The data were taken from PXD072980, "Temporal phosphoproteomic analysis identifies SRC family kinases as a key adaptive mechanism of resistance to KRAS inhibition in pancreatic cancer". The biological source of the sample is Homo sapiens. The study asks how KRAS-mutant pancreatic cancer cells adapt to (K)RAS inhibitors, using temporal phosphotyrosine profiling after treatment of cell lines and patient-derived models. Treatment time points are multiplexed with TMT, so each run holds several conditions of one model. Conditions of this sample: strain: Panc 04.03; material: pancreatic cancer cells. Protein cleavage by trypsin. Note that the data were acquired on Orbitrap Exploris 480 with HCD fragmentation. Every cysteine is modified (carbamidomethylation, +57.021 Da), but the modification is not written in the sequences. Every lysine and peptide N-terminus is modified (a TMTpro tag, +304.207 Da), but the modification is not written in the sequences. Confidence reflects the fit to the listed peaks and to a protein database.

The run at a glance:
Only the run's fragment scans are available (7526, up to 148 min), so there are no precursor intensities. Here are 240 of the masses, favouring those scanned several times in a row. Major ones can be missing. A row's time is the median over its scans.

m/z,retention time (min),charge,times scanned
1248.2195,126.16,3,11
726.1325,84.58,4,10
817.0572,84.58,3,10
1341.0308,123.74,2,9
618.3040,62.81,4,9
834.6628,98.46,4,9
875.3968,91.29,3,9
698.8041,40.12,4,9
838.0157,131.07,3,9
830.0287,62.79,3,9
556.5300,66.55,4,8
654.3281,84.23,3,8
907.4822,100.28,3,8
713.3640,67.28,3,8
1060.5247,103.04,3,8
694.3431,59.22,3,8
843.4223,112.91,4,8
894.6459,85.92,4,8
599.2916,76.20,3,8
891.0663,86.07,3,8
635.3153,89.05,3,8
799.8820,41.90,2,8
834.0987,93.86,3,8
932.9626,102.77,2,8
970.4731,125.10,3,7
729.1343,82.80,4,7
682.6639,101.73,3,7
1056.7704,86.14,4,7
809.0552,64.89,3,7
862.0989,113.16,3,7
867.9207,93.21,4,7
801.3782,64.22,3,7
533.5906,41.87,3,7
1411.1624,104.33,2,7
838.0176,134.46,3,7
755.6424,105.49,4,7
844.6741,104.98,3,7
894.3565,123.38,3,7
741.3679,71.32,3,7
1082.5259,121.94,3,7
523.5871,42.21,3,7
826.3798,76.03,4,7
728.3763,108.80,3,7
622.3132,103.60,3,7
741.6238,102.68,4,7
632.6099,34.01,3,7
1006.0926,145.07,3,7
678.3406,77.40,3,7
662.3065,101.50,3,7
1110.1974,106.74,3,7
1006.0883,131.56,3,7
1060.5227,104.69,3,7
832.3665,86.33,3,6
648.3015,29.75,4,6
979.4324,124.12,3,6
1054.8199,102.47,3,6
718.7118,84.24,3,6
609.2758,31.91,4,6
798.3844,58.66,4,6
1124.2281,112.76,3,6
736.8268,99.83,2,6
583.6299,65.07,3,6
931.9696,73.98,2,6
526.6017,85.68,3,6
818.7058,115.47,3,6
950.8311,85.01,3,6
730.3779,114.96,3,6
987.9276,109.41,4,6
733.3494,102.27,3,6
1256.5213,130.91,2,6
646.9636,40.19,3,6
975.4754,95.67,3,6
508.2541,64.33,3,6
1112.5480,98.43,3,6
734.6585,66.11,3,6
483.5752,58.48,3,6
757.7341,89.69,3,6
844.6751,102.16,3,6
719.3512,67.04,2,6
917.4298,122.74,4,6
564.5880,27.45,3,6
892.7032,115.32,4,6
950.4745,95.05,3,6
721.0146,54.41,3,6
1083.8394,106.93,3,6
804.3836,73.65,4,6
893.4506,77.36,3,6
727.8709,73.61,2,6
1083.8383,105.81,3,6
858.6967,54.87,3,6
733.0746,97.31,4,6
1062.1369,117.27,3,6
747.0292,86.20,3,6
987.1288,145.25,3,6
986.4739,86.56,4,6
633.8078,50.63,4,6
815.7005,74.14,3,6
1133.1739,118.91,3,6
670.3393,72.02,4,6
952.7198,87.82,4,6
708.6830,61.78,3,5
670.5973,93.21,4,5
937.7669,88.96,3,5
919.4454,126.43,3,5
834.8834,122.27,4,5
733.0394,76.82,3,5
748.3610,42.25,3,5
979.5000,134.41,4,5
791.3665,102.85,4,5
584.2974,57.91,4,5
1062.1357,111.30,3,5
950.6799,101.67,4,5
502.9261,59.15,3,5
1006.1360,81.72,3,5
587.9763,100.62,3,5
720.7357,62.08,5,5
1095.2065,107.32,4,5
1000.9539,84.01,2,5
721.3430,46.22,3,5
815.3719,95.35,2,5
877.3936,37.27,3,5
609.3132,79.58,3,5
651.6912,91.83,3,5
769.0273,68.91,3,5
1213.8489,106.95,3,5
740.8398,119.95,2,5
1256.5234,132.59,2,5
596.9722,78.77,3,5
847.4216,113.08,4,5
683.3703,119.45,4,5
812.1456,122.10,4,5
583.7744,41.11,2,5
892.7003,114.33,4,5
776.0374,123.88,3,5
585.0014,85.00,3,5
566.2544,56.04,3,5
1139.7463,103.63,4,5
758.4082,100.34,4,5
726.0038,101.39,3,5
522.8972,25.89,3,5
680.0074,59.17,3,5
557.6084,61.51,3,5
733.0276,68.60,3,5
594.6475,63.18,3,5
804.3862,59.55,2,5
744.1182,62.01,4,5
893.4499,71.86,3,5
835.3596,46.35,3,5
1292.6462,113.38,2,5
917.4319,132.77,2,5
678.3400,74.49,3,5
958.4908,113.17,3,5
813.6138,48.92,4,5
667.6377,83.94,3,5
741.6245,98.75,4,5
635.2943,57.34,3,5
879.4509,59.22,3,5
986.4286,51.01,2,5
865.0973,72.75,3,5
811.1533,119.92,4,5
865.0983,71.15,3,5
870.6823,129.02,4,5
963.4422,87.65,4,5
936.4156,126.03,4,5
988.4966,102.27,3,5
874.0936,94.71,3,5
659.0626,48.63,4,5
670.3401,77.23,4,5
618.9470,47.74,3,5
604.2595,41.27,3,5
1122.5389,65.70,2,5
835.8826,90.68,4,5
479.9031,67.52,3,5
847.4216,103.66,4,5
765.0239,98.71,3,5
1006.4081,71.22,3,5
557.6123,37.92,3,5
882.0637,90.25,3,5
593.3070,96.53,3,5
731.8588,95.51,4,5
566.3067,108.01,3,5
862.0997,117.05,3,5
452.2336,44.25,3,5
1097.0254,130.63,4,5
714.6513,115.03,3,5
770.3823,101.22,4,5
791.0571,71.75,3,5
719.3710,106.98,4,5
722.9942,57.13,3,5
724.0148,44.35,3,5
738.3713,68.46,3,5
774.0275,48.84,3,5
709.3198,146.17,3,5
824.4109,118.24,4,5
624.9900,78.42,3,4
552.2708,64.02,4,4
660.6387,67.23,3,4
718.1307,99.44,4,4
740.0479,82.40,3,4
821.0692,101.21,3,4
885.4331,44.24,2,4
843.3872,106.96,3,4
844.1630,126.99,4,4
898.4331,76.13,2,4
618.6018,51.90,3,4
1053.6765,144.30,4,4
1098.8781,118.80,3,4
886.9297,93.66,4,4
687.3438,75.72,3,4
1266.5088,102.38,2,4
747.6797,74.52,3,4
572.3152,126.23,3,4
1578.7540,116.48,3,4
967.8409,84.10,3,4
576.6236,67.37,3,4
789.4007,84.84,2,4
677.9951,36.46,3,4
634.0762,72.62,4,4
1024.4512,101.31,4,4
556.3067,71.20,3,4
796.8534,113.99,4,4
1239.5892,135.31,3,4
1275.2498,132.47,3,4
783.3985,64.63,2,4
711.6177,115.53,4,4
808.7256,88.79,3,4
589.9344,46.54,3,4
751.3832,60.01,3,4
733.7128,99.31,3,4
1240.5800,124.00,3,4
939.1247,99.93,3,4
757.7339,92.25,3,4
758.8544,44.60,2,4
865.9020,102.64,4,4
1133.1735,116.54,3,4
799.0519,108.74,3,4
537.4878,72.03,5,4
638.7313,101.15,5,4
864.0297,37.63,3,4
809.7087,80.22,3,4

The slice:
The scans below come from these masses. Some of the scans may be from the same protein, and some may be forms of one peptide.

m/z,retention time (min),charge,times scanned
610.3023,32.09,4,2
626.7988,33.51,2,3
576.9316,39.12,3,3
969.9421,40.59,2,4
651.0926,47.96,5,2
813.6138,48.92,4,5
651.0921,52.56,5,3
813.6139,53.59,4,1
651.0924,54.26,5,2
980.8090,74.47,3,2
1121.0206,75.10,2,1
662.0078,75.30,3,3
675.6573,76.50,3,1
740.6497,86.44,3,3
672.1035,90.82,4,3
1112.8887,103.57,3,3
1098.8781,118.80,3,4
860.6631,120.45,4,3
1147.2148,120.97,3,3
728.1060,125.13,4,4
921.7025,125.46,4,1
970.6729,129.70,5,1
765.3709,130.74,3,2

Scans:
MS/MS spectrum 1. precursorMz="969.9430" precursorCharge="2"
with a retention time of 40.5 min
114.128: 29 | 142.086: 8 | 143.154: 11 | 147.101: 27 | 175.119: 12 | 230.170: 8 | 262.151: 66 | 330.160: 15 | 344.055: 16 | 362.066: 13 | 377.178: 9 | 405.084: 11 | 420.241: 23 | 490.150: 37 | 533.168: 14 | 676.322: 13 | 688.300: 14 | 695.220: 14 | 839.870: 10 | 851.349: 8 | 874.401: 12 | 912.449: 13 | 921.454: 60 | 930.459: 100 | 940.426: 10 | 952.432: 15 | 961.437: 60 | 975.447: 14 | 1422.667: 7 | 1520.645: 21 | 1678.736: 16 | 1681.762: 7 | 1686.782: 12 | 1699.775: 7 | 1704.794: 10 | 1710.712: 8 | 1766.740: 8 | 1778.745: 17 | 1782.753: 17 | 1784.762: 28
Assigned peaks: 175.119 is y1 +R, 262.151 is y2 +S, 377.178 is y3 +D, 688.300 is y6 +SSH, 874.401 is y8 +SV, 975.447 is y9 +T, 420.241 is b1 +D, 851.349 is b4 +Y[Phospho]ST
Best hit: DY[Phospho]STLTSVSSHDSR 95%

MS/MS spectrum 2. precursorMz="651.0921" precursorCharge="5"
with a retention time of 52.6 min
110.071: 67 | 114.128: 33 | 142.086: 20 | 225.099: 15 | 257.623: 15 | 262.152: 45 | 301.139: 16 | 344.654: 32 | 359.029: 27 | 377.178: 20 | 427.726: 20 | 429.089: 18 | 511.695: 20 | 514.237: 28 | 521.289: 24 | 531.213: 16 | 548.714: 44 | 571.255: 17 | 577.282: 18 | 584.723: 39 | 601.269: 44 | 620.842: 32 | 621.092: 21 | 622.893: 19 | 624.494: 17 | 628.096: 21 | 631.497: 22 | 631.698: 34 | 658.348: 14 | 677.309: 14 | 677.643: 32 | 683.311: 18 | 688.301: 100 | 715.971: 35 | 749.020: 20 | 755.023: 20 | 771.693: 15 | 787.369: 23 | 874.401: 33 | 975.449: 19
Assigned peaks: 262.152 is y2 +SR, 377.178 is y3 +D, 514.237 is y4 +H, 257.623 is y4++, 601.269 is y5 +S, 301.139 is y5++, 688.301 is y6 +S, 344.654 is y6++, 787.369 is y7 +V, 874.401 is y8 +S, 975.449 is y9 +T, 521.289 is b2 +SE, 658.348 is b3 +H, 577.282 is b8-H3PO4++, 631.497 is prec-H3PO4^5, 225.099 is int(HS), 110.071 is immonium H, 631.698 is prec-H3PO4^5 isotope
Best hit: SEHS[Phospho]HSTTLPRDY[Phospho]STLTSVSSHDSR 35% or SEHSHSTT[Phospho]LPRDY[Phospho]STLTSVSSHDSR 10% or SEHSHS[Phospho]TTLPRDY[Phospho]STLTSVSSHDSR 10% or SEHSHST[Phospho]TLPRDY[Phospho]STLTSVSSHDSR 5%
Positional isomers that this scan does not fully resolve.

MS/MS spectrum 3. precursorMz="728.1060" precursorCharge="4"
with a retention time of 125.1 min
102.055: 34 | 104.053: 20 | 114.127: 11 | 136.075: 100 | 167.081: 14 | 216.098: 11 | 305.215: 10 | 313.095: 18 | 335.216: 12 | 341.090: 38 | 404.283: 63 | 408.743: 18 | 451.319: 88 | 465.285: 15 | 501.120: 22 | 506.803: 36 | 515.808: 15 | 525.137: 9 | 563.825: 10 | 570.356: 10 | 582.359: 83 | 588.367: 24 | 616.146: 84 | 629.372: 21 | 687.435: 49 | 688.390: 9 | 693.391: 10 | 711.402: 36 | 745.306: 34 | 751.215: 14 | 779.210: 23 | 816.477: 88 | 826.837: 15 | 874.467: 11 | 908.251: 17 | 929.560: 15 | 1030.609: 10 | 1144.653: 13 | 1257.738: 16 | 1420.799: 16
Assigned peaks: 451.319 is y1 +K, 582.359 is y2 +M, 711.402 is y3 +E, 874.467 is y4 +Y, 745.306 is y8++, 826.837 is y9++ +Y, 404.283 is b1 +V, 588.367 is b3 +PS, 687.435 is b4 +V, 816.477 is b5 +E, 929.560 is b6 +L, 1030.609 is b7 +T, 1144.653 is b8 +N, 1257.738 is b9 +L, 1420.799 is b10 +Y, 693.391 is y3-H2O, 570.356 is b3-H2O, 216.098 is int(TN), 313.095 is int(PY[Phospho]-CO), 341.090 is int(PY[Phospho]), 501.120 is int(PY[Phospho]C), 616.146 is int(PY[Phospho]CD), 779.210 is int(PY[Phospho]CDY), 908.251 is int(PY[Phospho]CDYE), 102.055 is immonium E, 104.053 is immonium M, 136.075 is immonium Y, 305.215 is whole tag
Best hit: VPSVELTNLYPY[Phospho]CDYEMK 95%

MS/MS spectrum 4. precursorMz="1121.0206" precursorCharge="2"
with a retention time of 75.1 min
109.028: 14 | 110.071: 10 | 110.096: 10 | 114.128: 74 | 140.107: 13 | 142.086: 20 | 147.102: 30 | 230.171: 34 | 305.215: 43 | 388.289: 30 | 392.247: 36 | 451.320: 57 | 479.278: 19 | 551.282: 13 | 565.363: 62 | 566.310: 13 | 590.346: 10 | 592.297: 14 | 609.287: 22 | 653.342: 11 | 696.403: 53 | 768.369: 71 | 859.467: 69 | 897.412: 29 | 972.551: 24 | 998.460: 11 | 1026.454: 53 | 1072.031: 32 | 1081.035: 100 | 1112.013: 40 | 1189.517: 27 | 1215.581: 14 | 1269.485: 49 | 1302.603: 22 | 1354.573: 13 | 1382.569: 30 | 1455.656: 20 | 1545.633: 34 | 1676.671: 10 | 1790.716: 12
Assigned peaks: 451.320 is y1 +K, 565.363 is y2 +N, 696.403 is y3 +M, 859.467 is y4 +Y, 972.551 is y5 +I, 1215.581 is y6 +Y[Phospho], 392.247 is b1 +S, 479.278 is b2 +S, 566.310 is b3 +S, 653.342 is b4 +S, 768.369 is b5 +D, 897.412 is b6 +E, 1026.454 is b7 +E, 1269.485 is b8 +Y[Phospho], 1382.569 is b9 +I, 1545.633 is b10 +Y, 1676.671 is b11 +M, 1790.716 is b12 +N, 1455.656 is y8-H2O, 998.460 is a7, 1354.573 is a9, 1072.031 is prec-H3PO4++, 1112.013 is prec-H2O++, 305.215 is whole tag
Best hit: SSSSDEEY[Phospho]IYMNK 99%

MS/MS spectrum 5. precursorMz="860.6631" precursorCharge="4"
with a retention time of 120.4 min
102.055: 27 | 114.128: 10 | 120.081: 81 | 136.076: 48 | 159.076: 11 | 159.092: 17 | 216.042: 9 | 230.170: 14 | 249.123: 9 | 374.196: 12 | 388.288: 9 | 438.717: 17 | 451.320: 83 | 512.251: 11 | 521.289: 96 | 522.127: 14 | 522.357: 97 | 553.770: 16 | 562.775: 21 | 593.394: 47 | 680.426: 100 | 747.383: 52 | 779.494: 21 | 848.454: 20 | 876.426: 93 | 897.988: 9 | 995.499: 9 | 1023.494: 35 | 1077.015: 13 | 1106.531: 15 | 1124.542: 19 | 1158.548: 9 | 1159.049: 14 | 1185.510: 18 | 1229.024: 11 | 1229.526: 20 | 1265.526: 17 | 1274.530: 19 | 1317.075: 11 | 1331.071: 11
Assigned peaks: 451.320 is y1 +K, 522.357 is y2 +A, 593.394 is y3 +A, 680.426 is y4 +S, 779.494 is y5 +V, 848.454 is y13++, 897.988 is y14++ +V, 1077.015 is y16++ +DY[Phospho], 1158.548 is y17++ +Y, 521.289 is b2 +TD, 747.383 is b4 +PE, 876.426 is b5 +E, 1023.494 is b6 +F, 1124.542 is b7 +T, 1274.530 is b18++, 1331.071 is b19++ +I, 1106.531 is b7-H2O, 1185.510 is b17-H2O++, 1265.526 is b18-H2O++, 995.499 is a6, 159.076 is int(SA), 249.123 is int(FT), 522.127 is int(YDY[Phospho]), 102.055 is immonium E, 120.081 is immonium F, 136.076 is immonium Y, 216.042 is immonium Y(ph), 1159.049 is y17++ isotope
Best hit: TDPEEFTYDY[Phospho]VDADRVSCIVSAAK 80% or TDPEEFTY[Phospho]DYVDADRVSCIVSAAK 15%
Positional isomers that this scan does not fully resolve.

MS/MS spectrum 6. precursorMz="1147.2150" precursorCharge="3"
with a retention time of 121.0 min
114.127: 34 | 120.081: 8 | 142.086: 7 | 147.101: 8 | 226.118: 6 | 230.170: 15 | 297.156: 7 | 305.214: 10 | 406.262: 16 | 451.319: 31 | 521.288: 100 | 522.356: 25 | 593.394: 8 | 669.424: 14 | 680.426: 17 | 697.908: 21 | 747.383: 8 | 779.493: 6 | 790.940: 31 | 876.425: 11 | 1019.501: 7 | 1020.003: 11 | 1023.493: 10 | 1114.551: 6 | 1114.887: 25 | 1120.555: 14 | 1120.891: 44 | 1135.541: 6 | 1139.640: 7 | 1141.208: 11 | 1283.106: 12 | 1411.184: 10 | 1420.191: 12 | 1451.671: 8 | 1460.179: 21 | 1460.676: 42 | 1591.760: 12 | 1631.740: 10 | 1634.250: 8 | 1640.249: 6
Assigned peaks: 451.319 is y1 +K, 522.356 is y2 +A, 593.394 is y3 +A, 680.426 is y4 +S, 779.493 is y5 +V, 1139.640 is y8 +SCI, 697.908 is y10++ +RV, 790.940 is y12++ +AD, 1019.501 is y15++ +Y[Phospho]VD, 1460.179 is y22++, 406.262 is b1 +T, 521.288 is b2 +D, 747.383 is b4 +PE, 876.425 is b5 +E, 1023.493 is b6 +F, 1451.671 is y22-NH3++, 1114.551 is prec-H3PO4+++, 1141.208 is prec-H2O+++, 120.081 is immonium F, 305.214 is whole tag, 1020.003 is y15++ isotope, 1460.676 is y22++ isotope
Best hit: TDPEEFTYDY[Phospho]VDADRVSCIVSAAK 80% or TDPEEFTY[Phospho]DYVDADRVSCIVSAAK 15%
Positional isomers that this scan does not fully resolve.

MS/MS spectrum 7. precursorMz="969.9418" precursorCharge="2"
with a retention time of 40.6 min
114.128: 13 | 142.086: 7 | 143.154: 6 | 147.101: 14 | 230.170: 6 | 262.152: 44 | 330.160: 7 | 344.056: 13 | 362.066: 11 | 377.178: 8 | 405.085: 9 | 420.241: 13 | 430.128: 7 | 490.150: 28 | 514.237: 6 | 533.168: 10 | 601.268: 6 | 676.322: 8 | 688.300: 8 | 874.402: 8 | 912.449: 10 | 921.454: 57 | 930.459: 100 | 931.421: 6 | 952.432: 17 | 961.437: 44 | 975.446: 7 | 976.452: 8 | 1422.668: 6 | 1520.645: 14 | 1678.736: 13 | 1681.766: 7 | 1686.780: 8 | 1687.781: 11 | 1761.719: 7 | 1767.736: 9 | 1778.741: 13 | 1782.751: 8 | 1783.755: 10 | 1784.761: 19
The same precursor as scan 1 and at about the same time. Recurring here: scan 1's b1, y2, y3, y6, y8 and y9.
Assigned peaks: 262.152 is y2 +SR, 377.178 is y3 +D, 514.237 is y4 +H, 601.268 is y5 +S, 688.300 is y6 +S, 874.402 is y8 +SV, 975.446 is y9 +T, 420.241 is b1 +D, 961.437 is prec-NH3++, 976.452 is y9 isotope
Best hit: DY[Phospho]STLTSVSSHDSR 85% or DYST[Phospho]LTSVSSHDSR 5% or DYS[Phospho]TLTSVSSHDSR 5%
Positional isomers that this scan does not fully resolve.

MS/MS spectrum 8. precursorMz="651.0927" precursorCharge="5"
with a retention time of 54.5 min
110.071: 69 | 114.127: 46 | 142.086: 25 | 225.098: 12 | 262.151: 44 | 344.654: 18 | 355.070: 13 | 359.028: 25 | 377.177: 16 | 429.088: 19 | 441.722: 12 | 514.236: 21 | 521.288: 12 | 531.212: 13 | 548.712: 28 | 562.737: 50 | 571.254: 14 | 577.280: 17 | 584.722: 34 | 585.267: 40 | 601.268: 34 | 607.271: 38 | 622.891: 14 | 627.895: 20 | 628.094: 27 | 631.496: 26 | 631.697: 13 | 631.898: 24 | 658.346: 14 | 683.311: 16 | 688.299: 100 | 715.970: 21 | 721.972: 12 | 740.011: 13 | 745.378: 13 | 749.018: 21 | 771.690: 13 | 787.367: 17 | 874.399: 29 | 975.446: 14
Assigned peaks: 262.151 is y2 +SR, 377.177 is y3 +D, 514.236 is y4 +H, 601.268 is y5 +S, 688.299 is y6 +S, 344.654 is y6++, 787.367 is y7 +V, 874.399 is y8 +S, 975.446 is y9 +T, 521.288 is b2 +SE, 658.346 is b3 +H, 745.378 is b4 +S, 441.722 is b5++ +H, 721.972 is b15+++, 577.280 is b8-H3PO4++, 631.496 is prec-H3PO4^5, 225.098 is int(HS), 110.071 is immonium H, 631.697 is prec-H3PO4^5 isotope, 631.898 is prec-H3PO4^5 2nd isotope
Best hit: SEHSHSTT[Phospho]LPRDY[Phospho]STLTSVSSHDSR 25% or SEHSHS[Phospho]TTLPRDY[Phospho]STLTSVSSHDSR 20% or SEHSHST[Phospho]TLPRDY[Phospho]STLTSVSSHDSR 20% or SEHSHSTTLPRDY[Phospho]ST[Phospho]LTSVSSHDSR 5%
Positional isomers that this scan does not fully resolve.

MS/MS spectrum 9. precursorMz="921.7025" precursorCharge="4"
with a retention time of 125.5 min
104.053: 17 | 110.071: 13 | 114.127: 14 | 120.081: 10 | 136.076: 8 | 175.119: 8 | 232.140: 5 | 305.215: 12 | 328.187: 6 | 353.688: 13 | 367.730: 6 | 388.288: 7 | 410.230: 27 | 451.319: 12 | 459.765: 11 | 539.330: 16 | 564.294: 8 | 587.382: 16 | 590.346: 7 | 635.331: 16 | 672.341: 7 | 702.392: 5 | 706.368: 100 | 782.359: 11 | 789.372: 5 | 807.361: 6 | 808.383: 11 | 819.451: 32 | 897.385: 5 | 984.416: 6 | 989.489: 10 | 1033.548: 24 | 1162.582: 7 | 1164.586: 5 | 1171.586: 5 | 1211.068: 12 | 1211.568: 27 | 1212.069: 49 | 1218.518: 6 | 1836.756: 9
Assigned peaks: 175.119 is y1 +R, 232.140 is y2 +G, 539.330 is y5 +PPL, 782.359 is y6 +Y[Phospho], 897.385 is y7 +D, 984.416 is y8 +S, 1218.518 is y10 +SF, 1211.068 is y18++, 564.294 is b3 +SGD, 635.331 is b4 +A, 706.368 is b5 +A, 819.451 is b6 +I, 1033.548 is b8 +VD, 1164.586 is b9 +M, 328.187 is int(IVD), 587.382 is int(PGK), 104.053 is immonium M, 120.081 is immonium F, 136.076 is immonium Y, 305.215 is whole tag, 1211.568 is y18++ isotope, 1212.069 is y18++ 2nd isotope
Best hit: SGDAAIVDMVPGKPMCVESFSDY[Phospho]PPLGR 99%

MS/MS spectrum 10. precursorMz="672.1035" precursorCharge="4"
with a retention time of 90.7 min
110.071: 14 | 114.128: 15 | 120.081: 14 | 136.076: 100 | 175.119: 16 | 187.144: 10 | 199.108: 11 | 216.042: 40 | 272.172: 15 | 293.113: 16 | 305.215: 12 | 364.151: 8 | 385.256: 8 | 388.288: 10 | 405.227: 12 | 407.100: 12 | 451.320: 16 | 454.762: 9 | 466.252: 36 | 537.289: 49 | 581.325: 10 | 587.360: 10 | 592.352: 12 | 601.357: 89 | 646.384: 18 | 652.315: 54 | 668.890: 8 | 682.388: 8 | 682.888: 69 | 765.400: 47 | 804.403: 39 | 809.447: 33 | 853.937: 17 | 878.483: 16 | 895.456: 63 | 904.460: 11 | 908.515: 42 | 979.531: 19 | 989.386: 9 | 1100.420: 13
Assigned peaks: 175.119 is y1 +R, 466.252 is y4 +PGH, 537.289 is y5 +A, 652.315 is y6 +D, 765.400 is y7 +I, 878.483 is y8 +I, 979.531 is y9 +T, 581.325 is b2 +FE, 601.357 is b5++ +TSK, 682.888 is b6++ +Y, 804.403 is b7++ +Y[Phospho], 853.937 is b8++ +V, 904.460 is b9++ +T, 592.352 is b5-H2O++, 895.456 is b9-H2O++, 407.100 is int(YY[Phospho]), 110.071 is immonium H, 120.081 is immonium F, 136.076 is immonium Y, 216.042 is immonium Y(ph), 305.215 is whole tag
Best hit: FETSKYY[Phospho]VTIIDAPGHR 95%

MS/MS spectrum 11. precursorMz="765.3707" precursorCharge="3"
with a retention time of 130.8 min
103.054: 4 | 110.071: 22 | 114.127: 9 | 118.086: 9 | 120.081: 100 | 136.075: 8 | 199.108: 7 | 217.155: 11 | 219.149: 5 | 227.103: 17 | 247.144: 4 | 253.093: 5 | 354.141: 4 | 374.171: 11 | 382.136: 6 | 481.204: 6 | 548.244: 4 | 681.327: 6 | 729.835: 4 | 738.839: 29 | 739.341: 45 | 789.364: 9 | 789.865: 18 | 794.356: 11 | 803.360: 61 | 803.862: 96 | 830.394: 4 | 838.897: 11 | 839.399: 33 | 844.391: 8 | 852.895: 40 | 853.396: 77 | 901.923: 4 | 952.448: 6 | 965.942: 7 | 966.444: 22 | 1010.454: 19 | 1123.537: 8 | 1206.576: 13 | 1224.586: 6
Assigned peaks: 118.086 is y1 +V, 217.155 is y2 +V, 548.244 is b1 +Y[Phospho], 1010.454 is b5, 1123.537 is b6 +L, 1224.586 is b7 +T, 681.327 is b8++ +H, 738.839 is b9++ +D, 803.360 is b10++ +E, 852.895 is b11++ +V, 965.942 is b13++ +PE, 1206.576 is b7-H2O, 729.835 is b9-H2O++, 794.356 is b10-H2O++, 199.108 is int(PE-CO), 219.149 is int(FV-CO), 227.103 is int(PE), 247.144 is int(FV), 253.093 is int(HD), 354.141 is int(THD), 374.171 is int(PEF), 382.136 is int(HDE), 481.204 is int(HDEV), 110.071 is immonium H, 120.081 is immonium F, 136.075 is immonium Y, 739.341 is b9++ isotope, 803.862 is b10++ isotope, 853.396 is b11++ isotope
Best hit: Y[Phospho]FSLDLTHDEVPEFVV 99%

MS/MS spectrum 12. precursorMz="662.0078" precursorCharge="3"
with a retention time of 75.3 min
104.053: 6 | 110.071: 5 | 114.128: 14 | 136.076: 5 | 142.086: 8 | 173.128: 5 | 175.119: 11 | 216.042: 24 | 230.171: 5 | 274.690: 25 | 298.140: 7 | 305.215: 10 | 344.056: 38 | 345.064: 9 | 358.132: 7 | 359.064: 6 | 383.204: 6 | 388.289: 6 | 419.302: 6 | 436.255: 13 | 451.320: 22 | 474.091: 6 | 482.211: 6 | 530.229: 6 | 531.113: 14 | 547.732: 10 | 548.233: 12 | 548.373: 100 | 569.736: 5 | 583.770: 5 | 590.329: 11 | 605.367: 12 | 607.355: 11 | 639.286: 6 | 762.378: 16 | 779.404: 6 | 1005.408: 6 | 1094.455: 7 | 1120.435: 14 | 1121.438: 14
Assigned peaks: -
Best hit: unknown

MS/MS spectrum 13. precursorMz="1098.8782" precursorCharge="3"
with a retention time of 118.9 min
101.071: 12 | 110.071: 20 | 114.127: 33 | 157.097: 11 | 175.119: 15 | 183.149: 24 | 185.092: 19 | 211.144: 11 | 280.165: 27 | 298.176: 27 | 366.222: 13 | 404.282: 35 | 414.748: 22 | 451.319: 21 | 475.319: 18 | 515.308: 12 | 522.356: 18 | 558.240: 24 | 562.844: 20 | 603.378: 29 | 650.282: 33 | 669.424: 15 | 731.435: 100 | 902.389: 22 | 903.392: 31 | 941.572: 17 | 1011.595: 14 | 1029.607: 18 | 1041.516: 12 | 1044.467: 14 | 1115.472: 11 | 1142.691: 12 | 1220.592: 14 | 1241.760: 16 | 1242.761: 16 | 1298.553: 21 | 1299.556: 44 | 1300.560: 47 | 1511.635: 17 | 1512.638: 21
Assigned peaks: 175.119 is y1 +R, 902.389 is y6, 1298.553 is y10, 404.282 is b1 +V, 475.319 is b2 +A, 603.378 is b3 +Q, 731.435 is b4 +Q, 941.572 is b6 +PL, 280.165 is int(PLS-H2O), 298.176 is int(PLS), 101.071 is immonium Q, 110.071 is immonium H
Best hit: VAQQPLSLVGCEVVPDPSPDHLY[Phospho]SFR 90%

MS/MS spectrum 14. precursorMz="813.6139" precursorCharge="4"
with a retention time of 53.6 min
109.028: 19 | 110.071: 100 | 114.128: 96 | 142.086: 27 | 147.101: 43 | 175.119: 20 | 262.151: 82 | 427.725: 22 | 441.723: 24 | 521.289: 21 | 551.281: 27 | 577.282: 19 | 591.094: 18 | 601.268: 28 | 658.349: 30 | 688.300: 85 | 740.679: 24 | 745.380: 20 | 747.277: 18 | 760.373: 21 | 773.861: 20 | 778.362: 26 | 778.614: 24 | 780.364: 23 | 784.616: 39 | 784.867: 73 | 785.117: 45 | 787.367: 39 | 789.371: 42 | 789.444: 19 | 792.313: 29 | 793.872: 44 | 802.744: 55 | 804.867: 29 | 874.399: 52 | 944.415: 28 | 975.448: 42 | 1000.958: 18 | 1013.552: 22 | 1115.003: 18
Assigned peaks: 175.119 is y1 +R, 262.151 is y2 +S, 601.268 is y5 +SHD, 688.300 is y6 +S, 787.367 is y7 +V, 874.399 is y8 +S, 975.448 is y9 +T, 944.415 is y16++, 1000.958 is y17++ +L, 521.289 is b2 +SE, 658.349 is b3 +H, 745.380 is b4 +S, 441.723 is b5++ +H, 577.282 is b8-H3PO4++, 110.071 is immonium H
Best hit: SEHSHSTT[Phospho]LPRDY[Phospho]STLTSVSSHDSR 40% or SEHSHS[Phospho]TTLPRDY[Phospho]STLTSVSSHDSR 30% or SEHSHST[Phospho]TLPRDY[Phospho]STLTSVSSHDSR 20%
Positional isomers that this scan does not fully resolve.

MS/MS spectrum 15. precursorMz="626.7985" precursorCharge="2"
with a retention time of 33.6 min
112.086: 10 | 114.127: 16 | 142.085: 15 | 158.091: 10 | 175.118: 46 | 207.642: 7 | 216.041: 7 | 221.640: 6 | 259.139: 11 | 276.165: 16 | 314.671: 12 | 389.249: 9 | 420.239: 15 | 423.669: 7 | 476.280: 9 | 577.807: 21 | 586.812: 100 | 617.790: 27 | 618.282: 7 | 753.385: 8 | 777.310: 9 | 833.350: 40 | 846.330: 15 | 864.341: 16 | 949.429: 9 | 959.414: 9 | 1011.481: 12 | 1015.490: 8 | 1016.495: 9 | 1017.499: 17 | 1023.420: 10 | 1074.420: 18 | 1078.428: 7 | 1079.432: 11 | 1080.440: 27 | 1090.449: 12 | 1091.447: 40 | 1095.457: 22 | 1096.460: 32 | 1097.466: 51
Assigned peaks: 175.118 is y1 +R, 276.165 is y2 +T, 389.249 is y3 +L, 476.280 is y4 +S, 833.350 is y6 +Y[Phospho]N, 420.239 is b1 +D, 777.310 is b3 +Y[Phospho]N, 864.341 is b4 +S, 158.091 is y1-NH3, 259.139 is y2-NH3, 846.330 is b4-H2O, 959.414 is b5-H2O, 577.807 is prec-H3PO4++, 617.790 is prec-H2O++, 618.282 is prec-NH3++, 112.086 is immonium R-NH3, 216.041 is immonium Y(ph)
Best hit: DY[Phospho]NSLTR 99%

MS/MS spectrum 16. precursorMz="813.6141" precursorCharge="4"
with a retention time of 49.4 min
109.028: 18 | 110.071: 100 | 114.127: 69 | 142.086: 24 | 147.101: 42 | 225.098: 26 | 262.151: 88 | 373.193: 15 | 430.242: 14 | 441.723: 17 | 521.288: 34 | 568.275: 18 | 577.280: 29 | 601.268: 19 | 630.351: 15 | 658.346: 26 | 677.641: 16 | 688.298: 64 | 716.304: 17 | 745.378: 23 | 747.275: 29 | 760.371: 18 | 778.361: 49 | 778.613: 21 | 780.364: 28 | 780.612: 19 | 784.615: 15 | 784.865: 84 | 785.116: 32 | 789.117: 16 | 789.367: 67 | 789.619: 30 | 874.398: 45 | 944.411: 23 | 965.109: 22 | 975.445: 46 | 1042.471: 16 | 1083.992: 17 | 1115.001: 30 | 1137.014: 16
Assigned peaks: 262.151 is y2 +SR, 601.268 is y5 +SHD, 688.298 is y6 +S, 874.398 is y8 +SV, 975.445 is y9 +T, 944.411 is y16++, 521.288 is b2 +SE, 658.346 is b3 +H, 745.378 is b4 +S, 373.193 is b4++, 441.723 is b5++ +H, 1042.471 is y18-H3PO4++, 577.280 is b8-H3PO4++, 630.351 is a3, 789.117 is prec-H3PO4++++, 225.098 is int(HS), 110.071 is immonium H
Best hit: SEHSHSTT[Phospho]LPRDY[Phospho]STLTSVSSHDSR 45% or SEHSHS[Phospho]TTLPRDY[Phospho]STLTSVSSHDSR 20% or SEHSHST[Phospho]TLPRDY[Phospho]STLTSVSSHDSR 15%
Positional isomers that this scan does not fully resolve.

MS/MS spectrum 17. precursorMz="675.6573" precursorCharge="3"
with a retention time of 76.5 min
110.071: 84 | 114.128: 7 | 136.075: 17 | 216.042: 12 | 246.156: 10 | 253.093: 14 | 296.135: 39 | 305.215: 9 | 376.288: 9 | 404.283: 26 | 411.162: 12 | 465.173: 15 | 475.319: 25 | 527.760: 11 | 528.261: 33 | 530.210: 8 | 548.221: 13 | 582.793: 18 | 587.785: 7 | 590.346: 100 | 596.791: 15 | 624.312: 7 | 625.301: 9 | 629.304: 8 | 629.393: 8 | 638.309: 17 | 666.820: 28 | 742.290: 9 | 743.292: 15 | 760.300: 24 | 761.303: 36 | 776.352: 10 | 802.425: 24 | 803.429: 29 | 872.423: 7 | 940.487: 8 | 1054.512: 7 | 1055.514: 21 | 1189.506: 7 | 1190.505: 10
Assigned peaks: 246.156 is y2 +AR, 776.352 is y7, 404.283 is b1 +V, 475.319 is b2 +A, 629.393 is b4 +PG, 872.423 is b5 +Y[Phospho], 376.288 is a1, 136.075 is immonium Y, 216.042 is immonium Y(ph), 305.215 is whole tag
Best hit: VAPGY[Phospho]YTLTADQDAR 80% or VAPGYY[Phospho]TLTADQDAR 10%
Positional isomers that this scan does not fully resolve.

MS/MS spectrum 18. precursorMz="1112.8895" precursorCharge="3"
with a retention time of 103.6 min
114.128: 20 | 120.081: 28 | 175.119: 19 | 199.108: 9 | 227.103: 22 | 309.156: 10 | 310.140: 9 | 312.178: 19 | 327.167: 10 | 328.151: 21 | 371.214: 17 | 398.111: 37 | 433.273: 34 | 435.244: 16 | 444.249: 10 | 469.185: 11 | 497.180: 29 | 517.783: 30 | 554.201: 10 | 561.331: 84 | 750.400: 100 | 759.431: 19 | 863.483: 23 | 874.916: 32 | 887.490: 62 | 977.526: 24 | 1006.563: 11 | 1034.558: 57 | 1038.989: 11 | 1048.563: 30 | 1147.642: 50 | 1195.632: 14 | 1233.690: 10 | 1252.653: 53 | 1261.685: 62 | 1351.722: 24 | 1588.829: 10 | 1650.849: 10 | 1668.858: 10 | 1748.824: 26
Assigned peaks: 175.119 is y1 +R, 312.178 is y2 +H, 750.400 is y6, 863.483 is y7 +L, 977.526 is y8 +N, 1048.563 is y9 +A, 1195.632 is y10 +F, 1252.653 is y11 +G, 1351.722 is y12 +V, 1748.824 is y15 +PGY[Phospho], 874.916 is y15++, 433.273 is b1 +Q, 561.331 is b2 +Q, 759.431 is b4 +PT, 887.490 is b5 +Q, 1034.558 is b6 +F, 1147.642 is b7 +I, 1261.685 is b8 +N, 1588.829 is b11 +PET, 1668.858 is b12-NH3, 1006.563 is a6, 1233.690 is a8, 199.108 is int(PT), 227.103 is int(PE), 309.156 is int(QPT-H2O), 310.140 is int(PET-H2O), 327.167 is int(QPT), 328.151 is int(PET), 398.111 is int(PGY[Phospho]), 497.180 is int(PGY[Phospho]V), 554.201 is int(PGY[Phospho]VG), 120.081 is immonium F
Best hit: QQPTQFINPETPGY[Phospho]VGFANLPNQVHR 95%

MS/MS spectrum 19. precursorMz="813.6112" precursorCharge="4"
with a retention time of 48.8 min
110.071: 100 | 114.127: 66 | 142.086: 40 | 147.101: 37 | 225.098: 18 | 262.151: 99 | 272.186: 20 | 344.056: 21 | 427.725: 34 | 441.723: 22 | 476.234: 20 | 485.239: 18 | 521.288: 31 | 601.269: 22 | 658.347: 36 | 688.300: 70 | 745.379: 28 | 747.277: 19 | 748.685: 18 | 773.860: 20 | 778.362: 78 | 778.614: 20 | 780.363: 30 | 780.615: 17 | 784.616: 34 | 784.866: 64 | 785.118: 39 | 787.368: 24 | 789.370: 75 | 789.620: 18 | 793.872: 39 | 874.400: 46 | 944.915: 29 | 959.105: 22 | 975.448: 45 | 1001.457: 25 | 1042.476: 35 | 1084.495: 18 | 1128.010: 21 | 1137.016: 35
Assigned peaks: 262.151 is y2 +SR, 601.269 is y5 +SHD, 688.300 is y6 +S, 787.368 is y7 +V, 874.400 is y8 +S, 975.448 is y9 +T, 521.288 is b2 +SE, 658.347 is b3 +H, 745.379 is b4 +S, 441.723 is b5++ +H, 485.239 is b6++ +S, 1042.476 is y18-H3PO4++, 476.234 is b6-H2O++, 225.098 is int(HS), 110.071 is immonium H
Best hit: SEHSHSTT[Phospho]LPRDY[Phospho]STLTSVSSHDSR 25% or SEHSHSTTLPRDY[Phospho]S[Phospho]TLTSVSSHDSR 20% or SEHSHSTTLPRDY[Phospho]ST[Phospho]LTSVSSHDSR 15% or SEHSHST[Phospho]TLPRDY[Phospho]STLTSVSSHDSR 10%
Positional isomers that this scan does not fully resolve.

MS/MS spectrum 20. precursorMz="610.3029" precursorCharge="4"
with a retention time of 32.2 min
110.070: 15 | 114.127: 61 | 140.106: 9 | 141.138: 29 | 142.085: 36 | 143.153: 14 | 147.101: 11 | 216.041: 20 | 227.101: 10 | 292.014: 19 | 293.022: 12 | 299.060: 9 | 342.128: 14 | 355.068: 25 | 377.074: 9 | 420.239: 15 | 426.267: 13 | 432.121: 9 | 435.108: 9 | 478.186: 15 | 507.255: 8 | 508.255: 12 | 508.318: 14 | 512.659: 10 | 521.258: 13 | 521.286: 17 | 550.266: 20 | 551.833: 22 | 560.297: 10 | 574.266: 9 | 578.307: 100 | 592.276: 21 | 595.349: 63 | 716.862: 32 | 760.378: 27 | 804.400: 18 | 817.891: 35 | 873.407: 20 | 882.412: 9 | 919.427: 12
Assigned peaks: 508.318 is y6++, 551.833 is y7++ +S, 595.349 is y8++ +S, 716.862 is y9++ +Y[Phospho], 760.378 is y10++ +S, 507.255 is y10+++, 817.891 is y11++ +D, 882.412 is y12++ +E, 420.239 is b1 +D, 521.286 is b2 +T, 578.307 is b3 +G, 804.400 is b5 +PE, 919.427 is b6 +D, 873.407 is y12-H2O++, 560.297 is b3-H2O, 227.101 is int(PE), 342.128 is int(PED), 110.070 is immonium H, 216.041 is immonium Y(ph)
Best hit: DTGPEDSY[Phospho]SSSAIHRK 99%

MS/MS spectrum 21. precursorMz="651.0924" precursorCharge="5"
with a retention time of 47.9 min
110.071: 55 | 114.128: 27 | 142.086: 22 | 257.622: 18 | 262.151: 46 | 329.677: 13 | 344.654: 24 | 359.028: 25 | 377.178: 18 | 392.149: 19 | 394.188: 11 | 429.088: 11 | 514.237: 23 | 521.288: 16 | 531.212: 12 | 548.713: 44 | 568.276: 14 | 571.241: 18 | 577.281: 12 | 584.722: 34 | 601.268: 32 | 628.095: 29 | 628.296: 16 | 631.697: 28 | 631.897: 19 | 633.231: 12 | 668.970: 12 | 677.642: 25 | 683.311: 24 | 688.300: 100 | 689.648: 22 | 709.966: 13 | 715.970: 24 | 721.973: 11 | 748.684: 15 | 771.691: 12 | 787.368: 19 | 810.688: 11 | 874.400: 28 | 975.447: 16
Assigned peaks: 262.151 is y2 +SR, 377.178 is y3 +D, 514.237 is y4 +H, 257.622 is y4++, 601.268 is y5 +S, 688.300 is y6 +S, 344.654 is y6++, 787.368 is y7 +V, 394.188 is y7++, 874.400 is y8 +S, 975.447 is y9 +T, 521.288 is b2 +SE, 329.677 is b3++ +H, 721.973 is b15+++, 577.281 is b8-H3PO4++, 110.071 is immonium H
Best hit: SEHS[Phospho]HSTTLPRDY[Phospho]STLTSVSSHDSR 35% or SEHSHSTT[Phospho]LPRDY[Phospho]STLTSVSSHDSR 15% or SEHSHS[Phospho]TTLPRDY[Phospho]STLTSVSSHDSR 10% or SEHSHST[Phospho]TLPRDY[Phospho]STLTSVSSHDSR 10%
Positional isomers that this scan does not fully resolve.

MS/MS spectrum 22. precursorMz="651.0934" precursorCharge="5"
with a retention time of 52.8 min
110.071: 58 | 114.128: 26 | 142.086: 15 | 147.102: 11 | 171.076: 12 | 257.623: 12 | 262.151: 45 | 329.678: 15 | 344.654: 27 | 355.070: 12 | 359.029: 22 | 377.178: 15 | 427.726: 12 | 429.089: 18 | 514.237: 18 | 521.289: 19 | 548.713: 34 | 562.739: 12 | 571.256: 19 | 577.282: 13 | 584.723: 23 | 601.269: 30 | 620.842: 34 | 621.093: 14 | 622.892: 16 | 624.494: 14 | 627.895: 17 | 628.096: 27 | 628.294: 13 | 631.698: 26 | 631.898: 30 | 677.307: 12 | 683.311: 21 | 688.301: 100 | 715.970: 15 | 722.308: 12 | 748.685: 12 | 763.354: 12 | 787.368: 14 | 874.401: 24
Assigned peaks: 262.151 is y2 +SR, 377.178 is y3 +D, 514.237 is y4 +H, 257.623 is y4++, 601.269 is y5 +S, 688.301 is y6 +S, 344.654 is y6++, 787.368 is y7 +V, 874.401 is y8 +S, 521.289 is b2 +SE, 329.678 is b3++ +H, 577.282 is b8-H3PO4++, 110.071 is immonium H
Best hit: SEHS[Phospho]HSTTLPRDY[Phospho]STLTSVSSHDSR 25% or SEHSHSTT[Phospho]LPRDY[Phospho]STLTSVSSHDSR 10% or SEHSHS[Phospho]TTLPRDY[Phospho]STLTSVSSHDSR 10% or SEHSHST[Phospho]TLPRDY[Phospho]STLTSVSSHDSR 5%
Positional isomers that this scan does not fully resolve.

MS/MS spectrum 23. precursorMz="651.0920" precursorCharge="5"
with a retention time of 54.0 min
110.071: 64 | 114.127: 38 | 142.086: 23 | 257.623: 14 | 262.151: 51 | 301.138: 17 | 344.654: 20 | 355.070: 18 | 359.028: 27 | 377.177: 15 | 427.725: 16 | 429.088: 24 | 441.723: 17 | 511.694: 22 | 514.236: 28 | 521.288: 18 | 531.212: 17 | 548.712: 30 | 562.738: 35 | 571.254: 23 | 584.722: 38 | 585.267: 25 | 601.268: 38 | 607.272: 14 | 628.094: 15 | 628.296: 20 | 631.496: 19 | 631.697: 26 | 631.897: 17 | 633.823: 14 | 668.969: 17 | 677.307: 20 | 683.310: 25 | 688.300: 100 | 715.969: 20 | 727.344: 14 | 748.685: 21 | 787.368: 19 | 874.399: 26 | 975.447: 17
Assigned peaks: 262.151 is y2 +SR, 377.177 is y3 +D, 514.236 is y4 +H, 257.623 is y4++, 601.268 is y5 +S, 301.138 is y5++, 688.300 is y6 +S, 344.654 is y6++, 787.368 is y7 +V, 874.399 is y8 +S, 975.447 is y9 +T, 521.288 is b2 +SE, 441.723 is b5++ +HSH, 633.823 is b9-H3PO4++, 631.496 is prec-H3PO4^5, 110.071 is immonium H, 631.697 is prec-H3PO4^5 isotope, 631.897 is prec-H3PO4^5 2nd isotope
Best hit: SEHSHS[Phospho]TTLPRDY[Phospho]STLTSVSSHDSR 15% or SEHSHST[Phospho]TLPRDY[Phospho]STLTSVSSHDSR 15% or SEHS[Phospho]HSTTLPRDY[Phospho]STLTSVSSHDSR 10% or SEHSHSTT[Phospho]LPRDY[Phospho]STLTSVSSHDSR 10%
Positional isomers that this scan does not fully resolve.

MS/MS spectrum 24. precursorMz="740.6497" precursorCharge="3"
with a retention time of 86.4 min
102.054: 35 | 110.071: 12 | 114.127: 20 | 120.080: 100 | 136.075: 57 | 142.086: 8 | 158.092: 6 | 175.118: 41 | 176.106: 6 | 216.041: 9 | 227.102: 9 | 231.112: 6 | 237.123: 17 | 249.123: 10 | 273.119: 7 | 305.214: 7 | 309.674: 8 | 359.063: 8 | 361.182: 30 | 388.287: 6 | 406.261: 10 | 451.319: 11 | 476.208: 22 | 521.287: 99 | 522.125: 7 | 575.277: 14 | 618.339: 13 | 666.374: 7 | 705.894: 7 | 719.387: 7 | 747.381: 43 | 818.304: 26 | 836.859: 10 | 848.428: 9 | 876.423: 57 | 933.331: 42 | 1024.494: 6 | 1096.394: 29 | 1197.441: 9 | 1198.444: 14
Assigned peaks: 175.118 is y1 +R, 361.182 is y3 +AD, 476.208 is y4 +D, 575.277 is y5 +V, 818.304 is y6 +Y[Phospho], 933.331 is y7 +D, 1096.394 is y8 +Y, 1197.441 is y9 +T, 406.261 is b1 +T, 521.287 is b2 +D, 618.339 is b3 +P, 747.381 is b4 +E, 876.423 is b5 +E, 158.092 is y1-NH3, 273.119 is y2-NH3, 719.387 is a4, 848.428 is a5, 227.102 is int(PE), 231.112 is int(FT-H2O), 249.123 is int(FT), 359.063 is int(DY[Phospho]), 522.125 is int(YDY[Phospho]), 102.054 is immonium E, 120.080 is immonium F, 136.075 is immonium Y, 216.041 is immonium Y(ph), 305.214 is whole tag
Best hit: TDPEEFTYDY[Phospho]VDADR 99%

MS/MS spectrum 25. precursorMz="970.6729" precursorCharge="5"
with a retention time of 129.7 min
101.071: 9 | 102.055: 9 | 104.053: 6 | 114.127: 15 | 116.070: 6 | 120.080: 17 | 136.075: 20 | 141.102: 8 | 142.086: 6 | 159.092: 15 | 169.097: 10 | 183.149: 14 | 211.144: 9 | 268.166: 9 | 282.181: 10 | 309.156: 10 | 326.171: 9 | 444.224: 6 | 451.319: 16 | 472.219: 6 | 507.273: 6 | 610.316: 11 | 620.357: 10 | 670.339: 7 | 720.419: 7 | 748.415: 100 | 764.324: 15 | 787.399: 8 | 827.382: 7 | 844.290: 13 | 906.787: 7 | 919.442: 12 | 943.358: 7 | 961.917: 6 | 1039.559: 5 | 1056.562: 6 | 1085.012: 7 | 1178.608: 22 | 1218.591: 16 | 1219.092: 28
Assigned peaks: 451.319 is y1 +K, 1039.559 is y6, 827.382 is y10++, 919.442 is y12++ +AI, 1085.012 is y15++ +TTE, 1218.591 is y18++ +PAV, 507.273 is b2 +SD, 620.357 is b3 +L, 748.415 is b4 +Q, 1056.562 is b7 +PPN, 720.419 is a4, 141.102 is int(AP-CO), 169.097 is int(AP), 183.149 is int(PL-CO), 211.144 is int(PL), 268.166 is int(PAV), 282.181 is int(PLA), 309.156 is int(PPN), 326.171 is int(DPL), 472.219 is int(PPNY), 764.324 is int(PPNYYE), 101.071 is immonium Q, 102.055 is immonium E, 104.053 is immonium M, 120.080 is immonium F, 136.075 is immonium Y, 1219.092 is y18++ isotope
Best hit: SDLQPPNYYEVMEFDPLAPAVTTEAIY[Phospho]EEIDAHQHK 85%

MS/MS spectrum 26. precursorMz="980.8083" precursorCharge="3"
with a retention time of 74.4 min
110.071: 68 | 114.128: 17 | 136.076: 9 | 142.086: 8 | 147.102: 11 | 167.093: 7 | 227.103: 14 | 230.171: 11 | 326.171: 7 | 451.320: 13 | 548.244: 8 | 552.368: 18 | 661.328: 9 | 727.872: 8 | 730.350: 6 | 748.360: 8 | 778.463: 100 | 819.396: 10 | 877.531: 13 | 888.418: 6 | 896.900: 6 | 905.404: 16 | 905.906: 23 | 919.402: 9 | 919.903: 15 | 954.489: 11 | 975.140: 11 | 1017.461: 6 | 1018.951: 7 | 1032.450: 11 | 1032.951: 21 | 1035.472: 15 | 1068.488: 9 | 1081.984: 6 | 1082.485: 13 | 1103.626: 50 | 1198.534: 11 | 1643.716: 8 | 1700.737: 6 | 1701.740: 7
Assigned peaks: 451.320 is y1 +K, 552.368 is y2 +T, 778.463 is y4 +PE, 877.531 is y5 +V, 1103.626 is y7 +PE, 548.244 is b1 +Y[Phospho], 661.328 is b2 +L, 748.360 is b3 +S, 819.396 is b4 +A, 1035.472 is b6 +SE, 1198.534 is b7 +Y, 1643.716 is b12, 1700.737 is b13 +G, 919.402 is b14++ +H, 1032.450 is b16++ +PE, 1081.984 is b17++ +V, 730.350 is b3-H2O, 888.418 is b5-H2O, 1017.461 is b6-H2O, 975.140 is prec-NH3+++, 227.103 is int(PE), 326.171 is int(PEV), 110.071 is immonium H, 136.076 is immonium Y, 919.903 is b14++ isotope, 1032.951 is b16++ isotope, 1082.485 is b17++ isotope, 1701.740 is b13 isotope
Best hit: Y[Phospho]LSASEYGSSVDGHPEVPETK 99%

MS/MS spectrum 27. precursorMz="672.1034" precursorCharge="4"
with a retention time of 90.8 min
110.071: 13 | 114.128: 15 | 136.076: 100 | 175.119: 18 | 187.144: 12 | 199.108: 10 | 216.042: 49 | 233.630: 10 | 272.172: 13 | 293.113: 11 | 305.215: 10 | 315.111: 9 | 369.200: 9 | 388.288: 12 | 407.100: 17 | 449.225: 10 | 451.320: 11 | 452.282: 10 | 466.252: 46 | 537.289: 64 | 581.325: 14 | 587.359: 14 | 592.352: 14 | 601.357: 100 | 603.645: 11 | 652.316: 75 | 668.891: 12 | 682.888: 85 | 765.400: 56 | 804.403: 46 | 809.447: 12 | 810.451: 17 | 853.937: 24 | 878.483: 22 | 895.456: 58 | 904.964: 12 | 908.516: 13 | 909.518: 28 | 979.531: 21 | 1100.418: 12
The same precursor as scan 10 and at about the same time. Shared peaks include that scan's b8++, y1, y4, y5, y6, y7, y8 and y9.
Assigned peaks: 175.119 is y1 +R, 369.200 is y3 +GH, 466.252 is y4 +P, 233.630 is y4++, 537.289 is y5 +A, 652.316 is y6 +D, 765.400 is y7 +I, 878.483 is y8 +I, 979.531 is y9 +T, 452.282 is b1 +F, 581.325 is b2 +E, 601.357 is b5++ +TSK, 682.888 is b6++ +Y, 804.403 is b7++ +Y[Phospho], 853.937 is b8++ +V, 449.225 is y4-NH3, 592.352 is b5-H2O++, 895.456 is b9-H2O++, 407.100 is int(YY[Phospho]), 110.071 is immonium H, 136.076 is immonium Y, 216.042 is immonium Y(ph), 305.215 is whole tag
Best hit: FETSKYY[Phospho]VTIIDAPGHR 95%

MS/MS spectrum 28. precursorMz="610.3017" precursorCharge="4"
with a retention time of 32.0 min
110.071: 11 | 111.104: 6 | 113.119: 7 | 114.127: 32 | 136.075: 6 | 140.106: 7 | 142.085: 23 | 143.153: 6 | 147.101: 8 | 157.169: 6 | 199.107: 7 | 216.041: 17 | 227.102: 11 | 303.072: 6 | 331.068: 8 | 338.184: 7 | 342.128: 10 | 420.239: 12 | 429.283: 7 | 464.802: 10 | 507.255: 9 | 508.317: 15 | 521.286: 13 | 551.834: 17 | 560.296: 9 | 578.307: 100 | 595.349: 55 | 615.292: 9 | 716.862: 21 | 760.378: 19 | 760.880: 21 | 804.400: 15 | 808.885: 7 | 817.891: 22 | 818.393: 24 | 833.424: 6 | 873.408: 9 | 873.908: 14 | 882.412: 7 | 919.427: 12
Same precursor as scan 20 and at about the same time. Shared peaks include scan 20's y6++, y7++, y8++, y9++, y10++, y10+++, y11++ and y12++.
Assigned peaks: 429.283 is y4++, 464.802 is y5++ +A, 508.317 is y6++ +S, 551.834 is y7++ +S, 595.349 is y8++ +S, 716.862 is y9++ +Y[Phospho], 760.378 is y10++ +S, 507.255 is y10+++, 817.891 is y11++ +D, 882.412 is y12++ +E, 420.239 is b1 +D, 521.286 is b2 +T, 578.307 is b3 +G, 804.400 is b5 +PE, 919.427 is b6 +D, 808.885 is y11-H2O++, 873.408 is y12-H2O++, 560.296 is b3-H2O, 199.107 is int(PE-CO), 227.102 is int(PE), 303.072 is int(SY[Phospho]-CO), 331.068 is int(SY[Phospho]), 342.128 is int(PED), 110.071 is immonium H, 136.075 is immonium Y, 216.041 is immonium Y(ph), 760.880 is y10++ isotope, 818.393 is y11++ isotope, 873.908 is y12-H2O++ isotope
Best hit: DTGPEDSY[Phospho]SSSAIHRK 95%

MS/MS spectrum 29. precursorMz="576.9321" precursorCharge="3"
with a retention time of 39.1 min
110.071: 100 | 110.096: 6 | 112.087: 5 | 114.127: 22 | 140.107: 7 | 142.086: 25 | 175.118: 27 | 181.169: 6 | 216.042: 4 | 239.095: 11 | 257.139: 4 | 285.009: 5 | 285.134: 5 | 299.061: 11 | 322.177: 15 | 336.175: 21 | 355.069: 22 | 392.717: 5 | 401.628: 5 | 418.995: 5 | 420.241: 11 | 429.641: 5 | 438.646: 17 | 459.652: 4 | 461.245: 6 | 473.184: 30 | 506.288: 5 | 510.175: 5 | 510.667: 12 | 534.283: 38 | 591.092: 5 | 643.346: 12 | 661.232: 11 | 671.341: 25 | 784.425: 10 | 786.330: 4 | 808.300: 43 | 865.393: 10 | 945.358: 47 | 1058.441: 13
Assigned peaks: 175.118 is y1 +R, 661.232 is y4 +Y[Phospho]QD, 808.300 is y5 +F, 945.358 is y6 +H, 473.184 is y6++, 1058.441 is y7 +L, 420.241 is b1 +D, 534.283 is b2 +N, 671.341 is b3 +H, 336.175 is b3++, 784.425 is b4 +L, 392.717 is b4++, 461.245 is b5++ +H, 506.288 is a2, 643.346 is a3, 257.139 is int(HF-CO), 285.134 is int(HF), 110.071 is immonium H, 112.087 is immonium R-NH3, 216.042 is immonium Y(ph)
Best hit: DNHLHFY[Phospho]QDR 99%

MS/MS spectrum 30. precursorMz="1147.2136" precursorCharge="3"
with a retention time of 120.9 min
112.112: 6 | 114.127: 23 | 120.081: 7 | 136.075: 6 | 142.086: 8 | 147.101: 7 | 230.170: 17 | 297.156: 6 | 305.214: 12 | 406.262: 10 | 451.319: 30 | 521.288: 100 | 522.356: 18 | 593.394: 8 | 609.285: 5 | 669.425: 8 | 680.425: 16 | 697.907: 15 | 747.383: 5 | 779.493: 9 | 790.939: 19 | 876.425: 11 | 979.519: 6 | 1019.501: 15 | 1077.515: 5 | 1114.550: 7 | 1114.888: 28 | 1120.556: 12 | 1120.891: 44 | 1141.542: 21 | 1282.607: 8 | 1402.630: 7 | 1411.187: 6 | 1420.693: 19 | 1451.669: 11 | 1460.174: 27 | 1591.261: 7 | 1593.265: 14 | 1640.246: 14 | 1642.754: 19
Compared with scan 24, this peptide measures about 1219.69 Da heavier. Shared peaks include that scan's b1, b2, b4 and b5.
Assigned peaks: 451.319 is y1 +K, 522.356 is y2 +A, 593.394 is y3 +A, 680.425 is y4 +S, 779.493 is y5 +V, 697.907 is y10++, 790.939 is y12++ +AD, 1019.501 is y15++ +Y[Phospho]VD, 1282.607 is y19++, 1460.174 is y22++ +PEE, 406.262 is b1 +T, 521.288 is b2 +D, 747.383 is b4 +PE, 876.425 is b5 +E, 1402.630 is b9, 1451.669 is y22-NH3++, 1114.550 is prec-H3PO4+++, 1141.542 is prec-NH3+++, 120.081 is immonium F, 136.075 is immonium Y, 305.214 is whole tag
Best hit: TDPEEFTYDY[Phospho]VDADRVSCIVSAAK 85% or TDPEEFTY[Phospho]DYVDADRVSCIVSAAK 10%
Positional isomers that this scan does not fully resolve.

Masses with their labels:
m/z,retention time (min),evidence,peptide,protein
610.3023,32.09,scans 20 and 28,DTGPEDSY[Phospho]SSSAIHRK,FRMD6
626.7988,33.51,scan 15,DY[Phospho]NSLTR,ITGB4
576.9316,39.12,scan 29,DNHLHFY[Phospho]QDR,AFAP1L2
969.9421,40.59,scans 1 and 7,DY[Phospho]STLTSVSSHDSR,ITGB4
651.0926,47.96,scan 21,SEHS[Phospho]HSTTLPRDY[Phospho]STLTSVSSHDSR (only a guess),"ITGB4, if the peptide is right"
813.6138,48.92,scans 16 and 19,SEHSHSTT[Phospho]LPRDY[Phospho]STLTSVSSHDSR (only a guess),"ITGB4, if the peptide is right"
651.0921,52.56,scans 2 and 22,SEHS[Phospho]HSTTLPRDY[Phospho]STLTSVSSHDSR (only a guess),"ITGB4, if the peptide is right"
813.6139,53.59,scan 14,SEHSHSTT[Phospho]LPRDY[Phospho]STLTSVSSHDSR (site uncertain),ITGB4
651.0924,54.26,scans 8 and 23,SEHSHSTT[Phospho]LPRDY[Phospho]STLTSVSSHDSR (only a guess),"ITGB4, if the peptide is right"
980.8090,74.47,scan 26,Y[Phospho]LSASEYGSSVDGHPEVPETK,AFAP1L2
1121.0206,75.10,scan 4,SSSSDEEY[Phospho]IYMNK,AFAP1L2
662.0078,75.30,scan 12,not assigned,-
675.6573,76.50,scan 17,VAPGY[Phospho]YTLTADQDAR (site uncertain),ITGB4
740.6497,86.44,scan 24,TDPEEFTYDY[Phospho]VDADR,AFAP1L2
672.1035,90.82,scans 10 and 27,FETSKYY[Phospho]VTIIDAPGHR,EEF1A1 (or a close relative)
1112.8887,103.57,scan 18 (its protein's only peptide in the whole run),QQPTQFINPETPGY[Phospho]VGFANLPNQVHR,SEPTIN2 (rests on one peptide)
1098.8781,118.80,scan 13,VAQQPLSLVGCEVVPDPSPDHLY[Phospho]SFR,AFAP1L2
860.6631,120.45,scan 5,TDPEEFTYDY[Phospho]VDADRVSCIVSAAK (site uncertain),AFAP1L2
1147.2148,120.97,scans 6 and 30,TDPEEFTYDY[Phospho]VDADRVSCIVSAAK (site uncertain),AFAP1L2
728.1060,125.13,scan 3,VPSVELTNLYPY[Phospho]CDYEMK,ITGB4
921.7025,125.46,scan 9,SGDAAIVDMVPGKPMCVESFSDY[Phospho]PPLGR,EEF1A1 (or a close relative)
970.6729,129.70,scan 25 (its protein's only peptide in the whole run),SDLQPPNYYEVMEFDPLAPAVTTEAIY[Phospho]EEIDAHQHK,TOM1L1 (rests on one peptide)
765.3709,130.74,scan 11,Y[Phospho]FSLDLTHDEVPEFVV,FRMD6

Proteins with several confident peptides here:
- Scans 1, 3, 7, 14, 15 and 17: 5 peptides of Integrin beta-4 (ITGB4, P16144). These scans cover residues 916-930, 1178-1195 and 1491-1522 of its 1822 residues. Scans 2, 8, 16, 19, 21, 22 and 23 may belong here too.
- Scans 4, 5, 6, 13, 24, 26, 29 and 30: 6 peptides of Actin filament-associated protein 1-like 2 (AFAP1L2, Q8N4X5). These scans cover residues 47-59, 301-321, 377-386, 391-416 and 450-473 of its 818 residues.
- Scans 9, 10 and 27: 2 peptides of Elongation factor 1-alpha 1 (EEF1A1, P68104). These scans cover residues 80-96 and 396-423 of its 462 residues. Each could also come from a close relative.
- Scans 11, 20 and 28: 2 peptides of FERM domain-containing protein 6 (FRMD6, Q96NE9). These scans cover residues 405-420 and 607-622 of its 622 residues.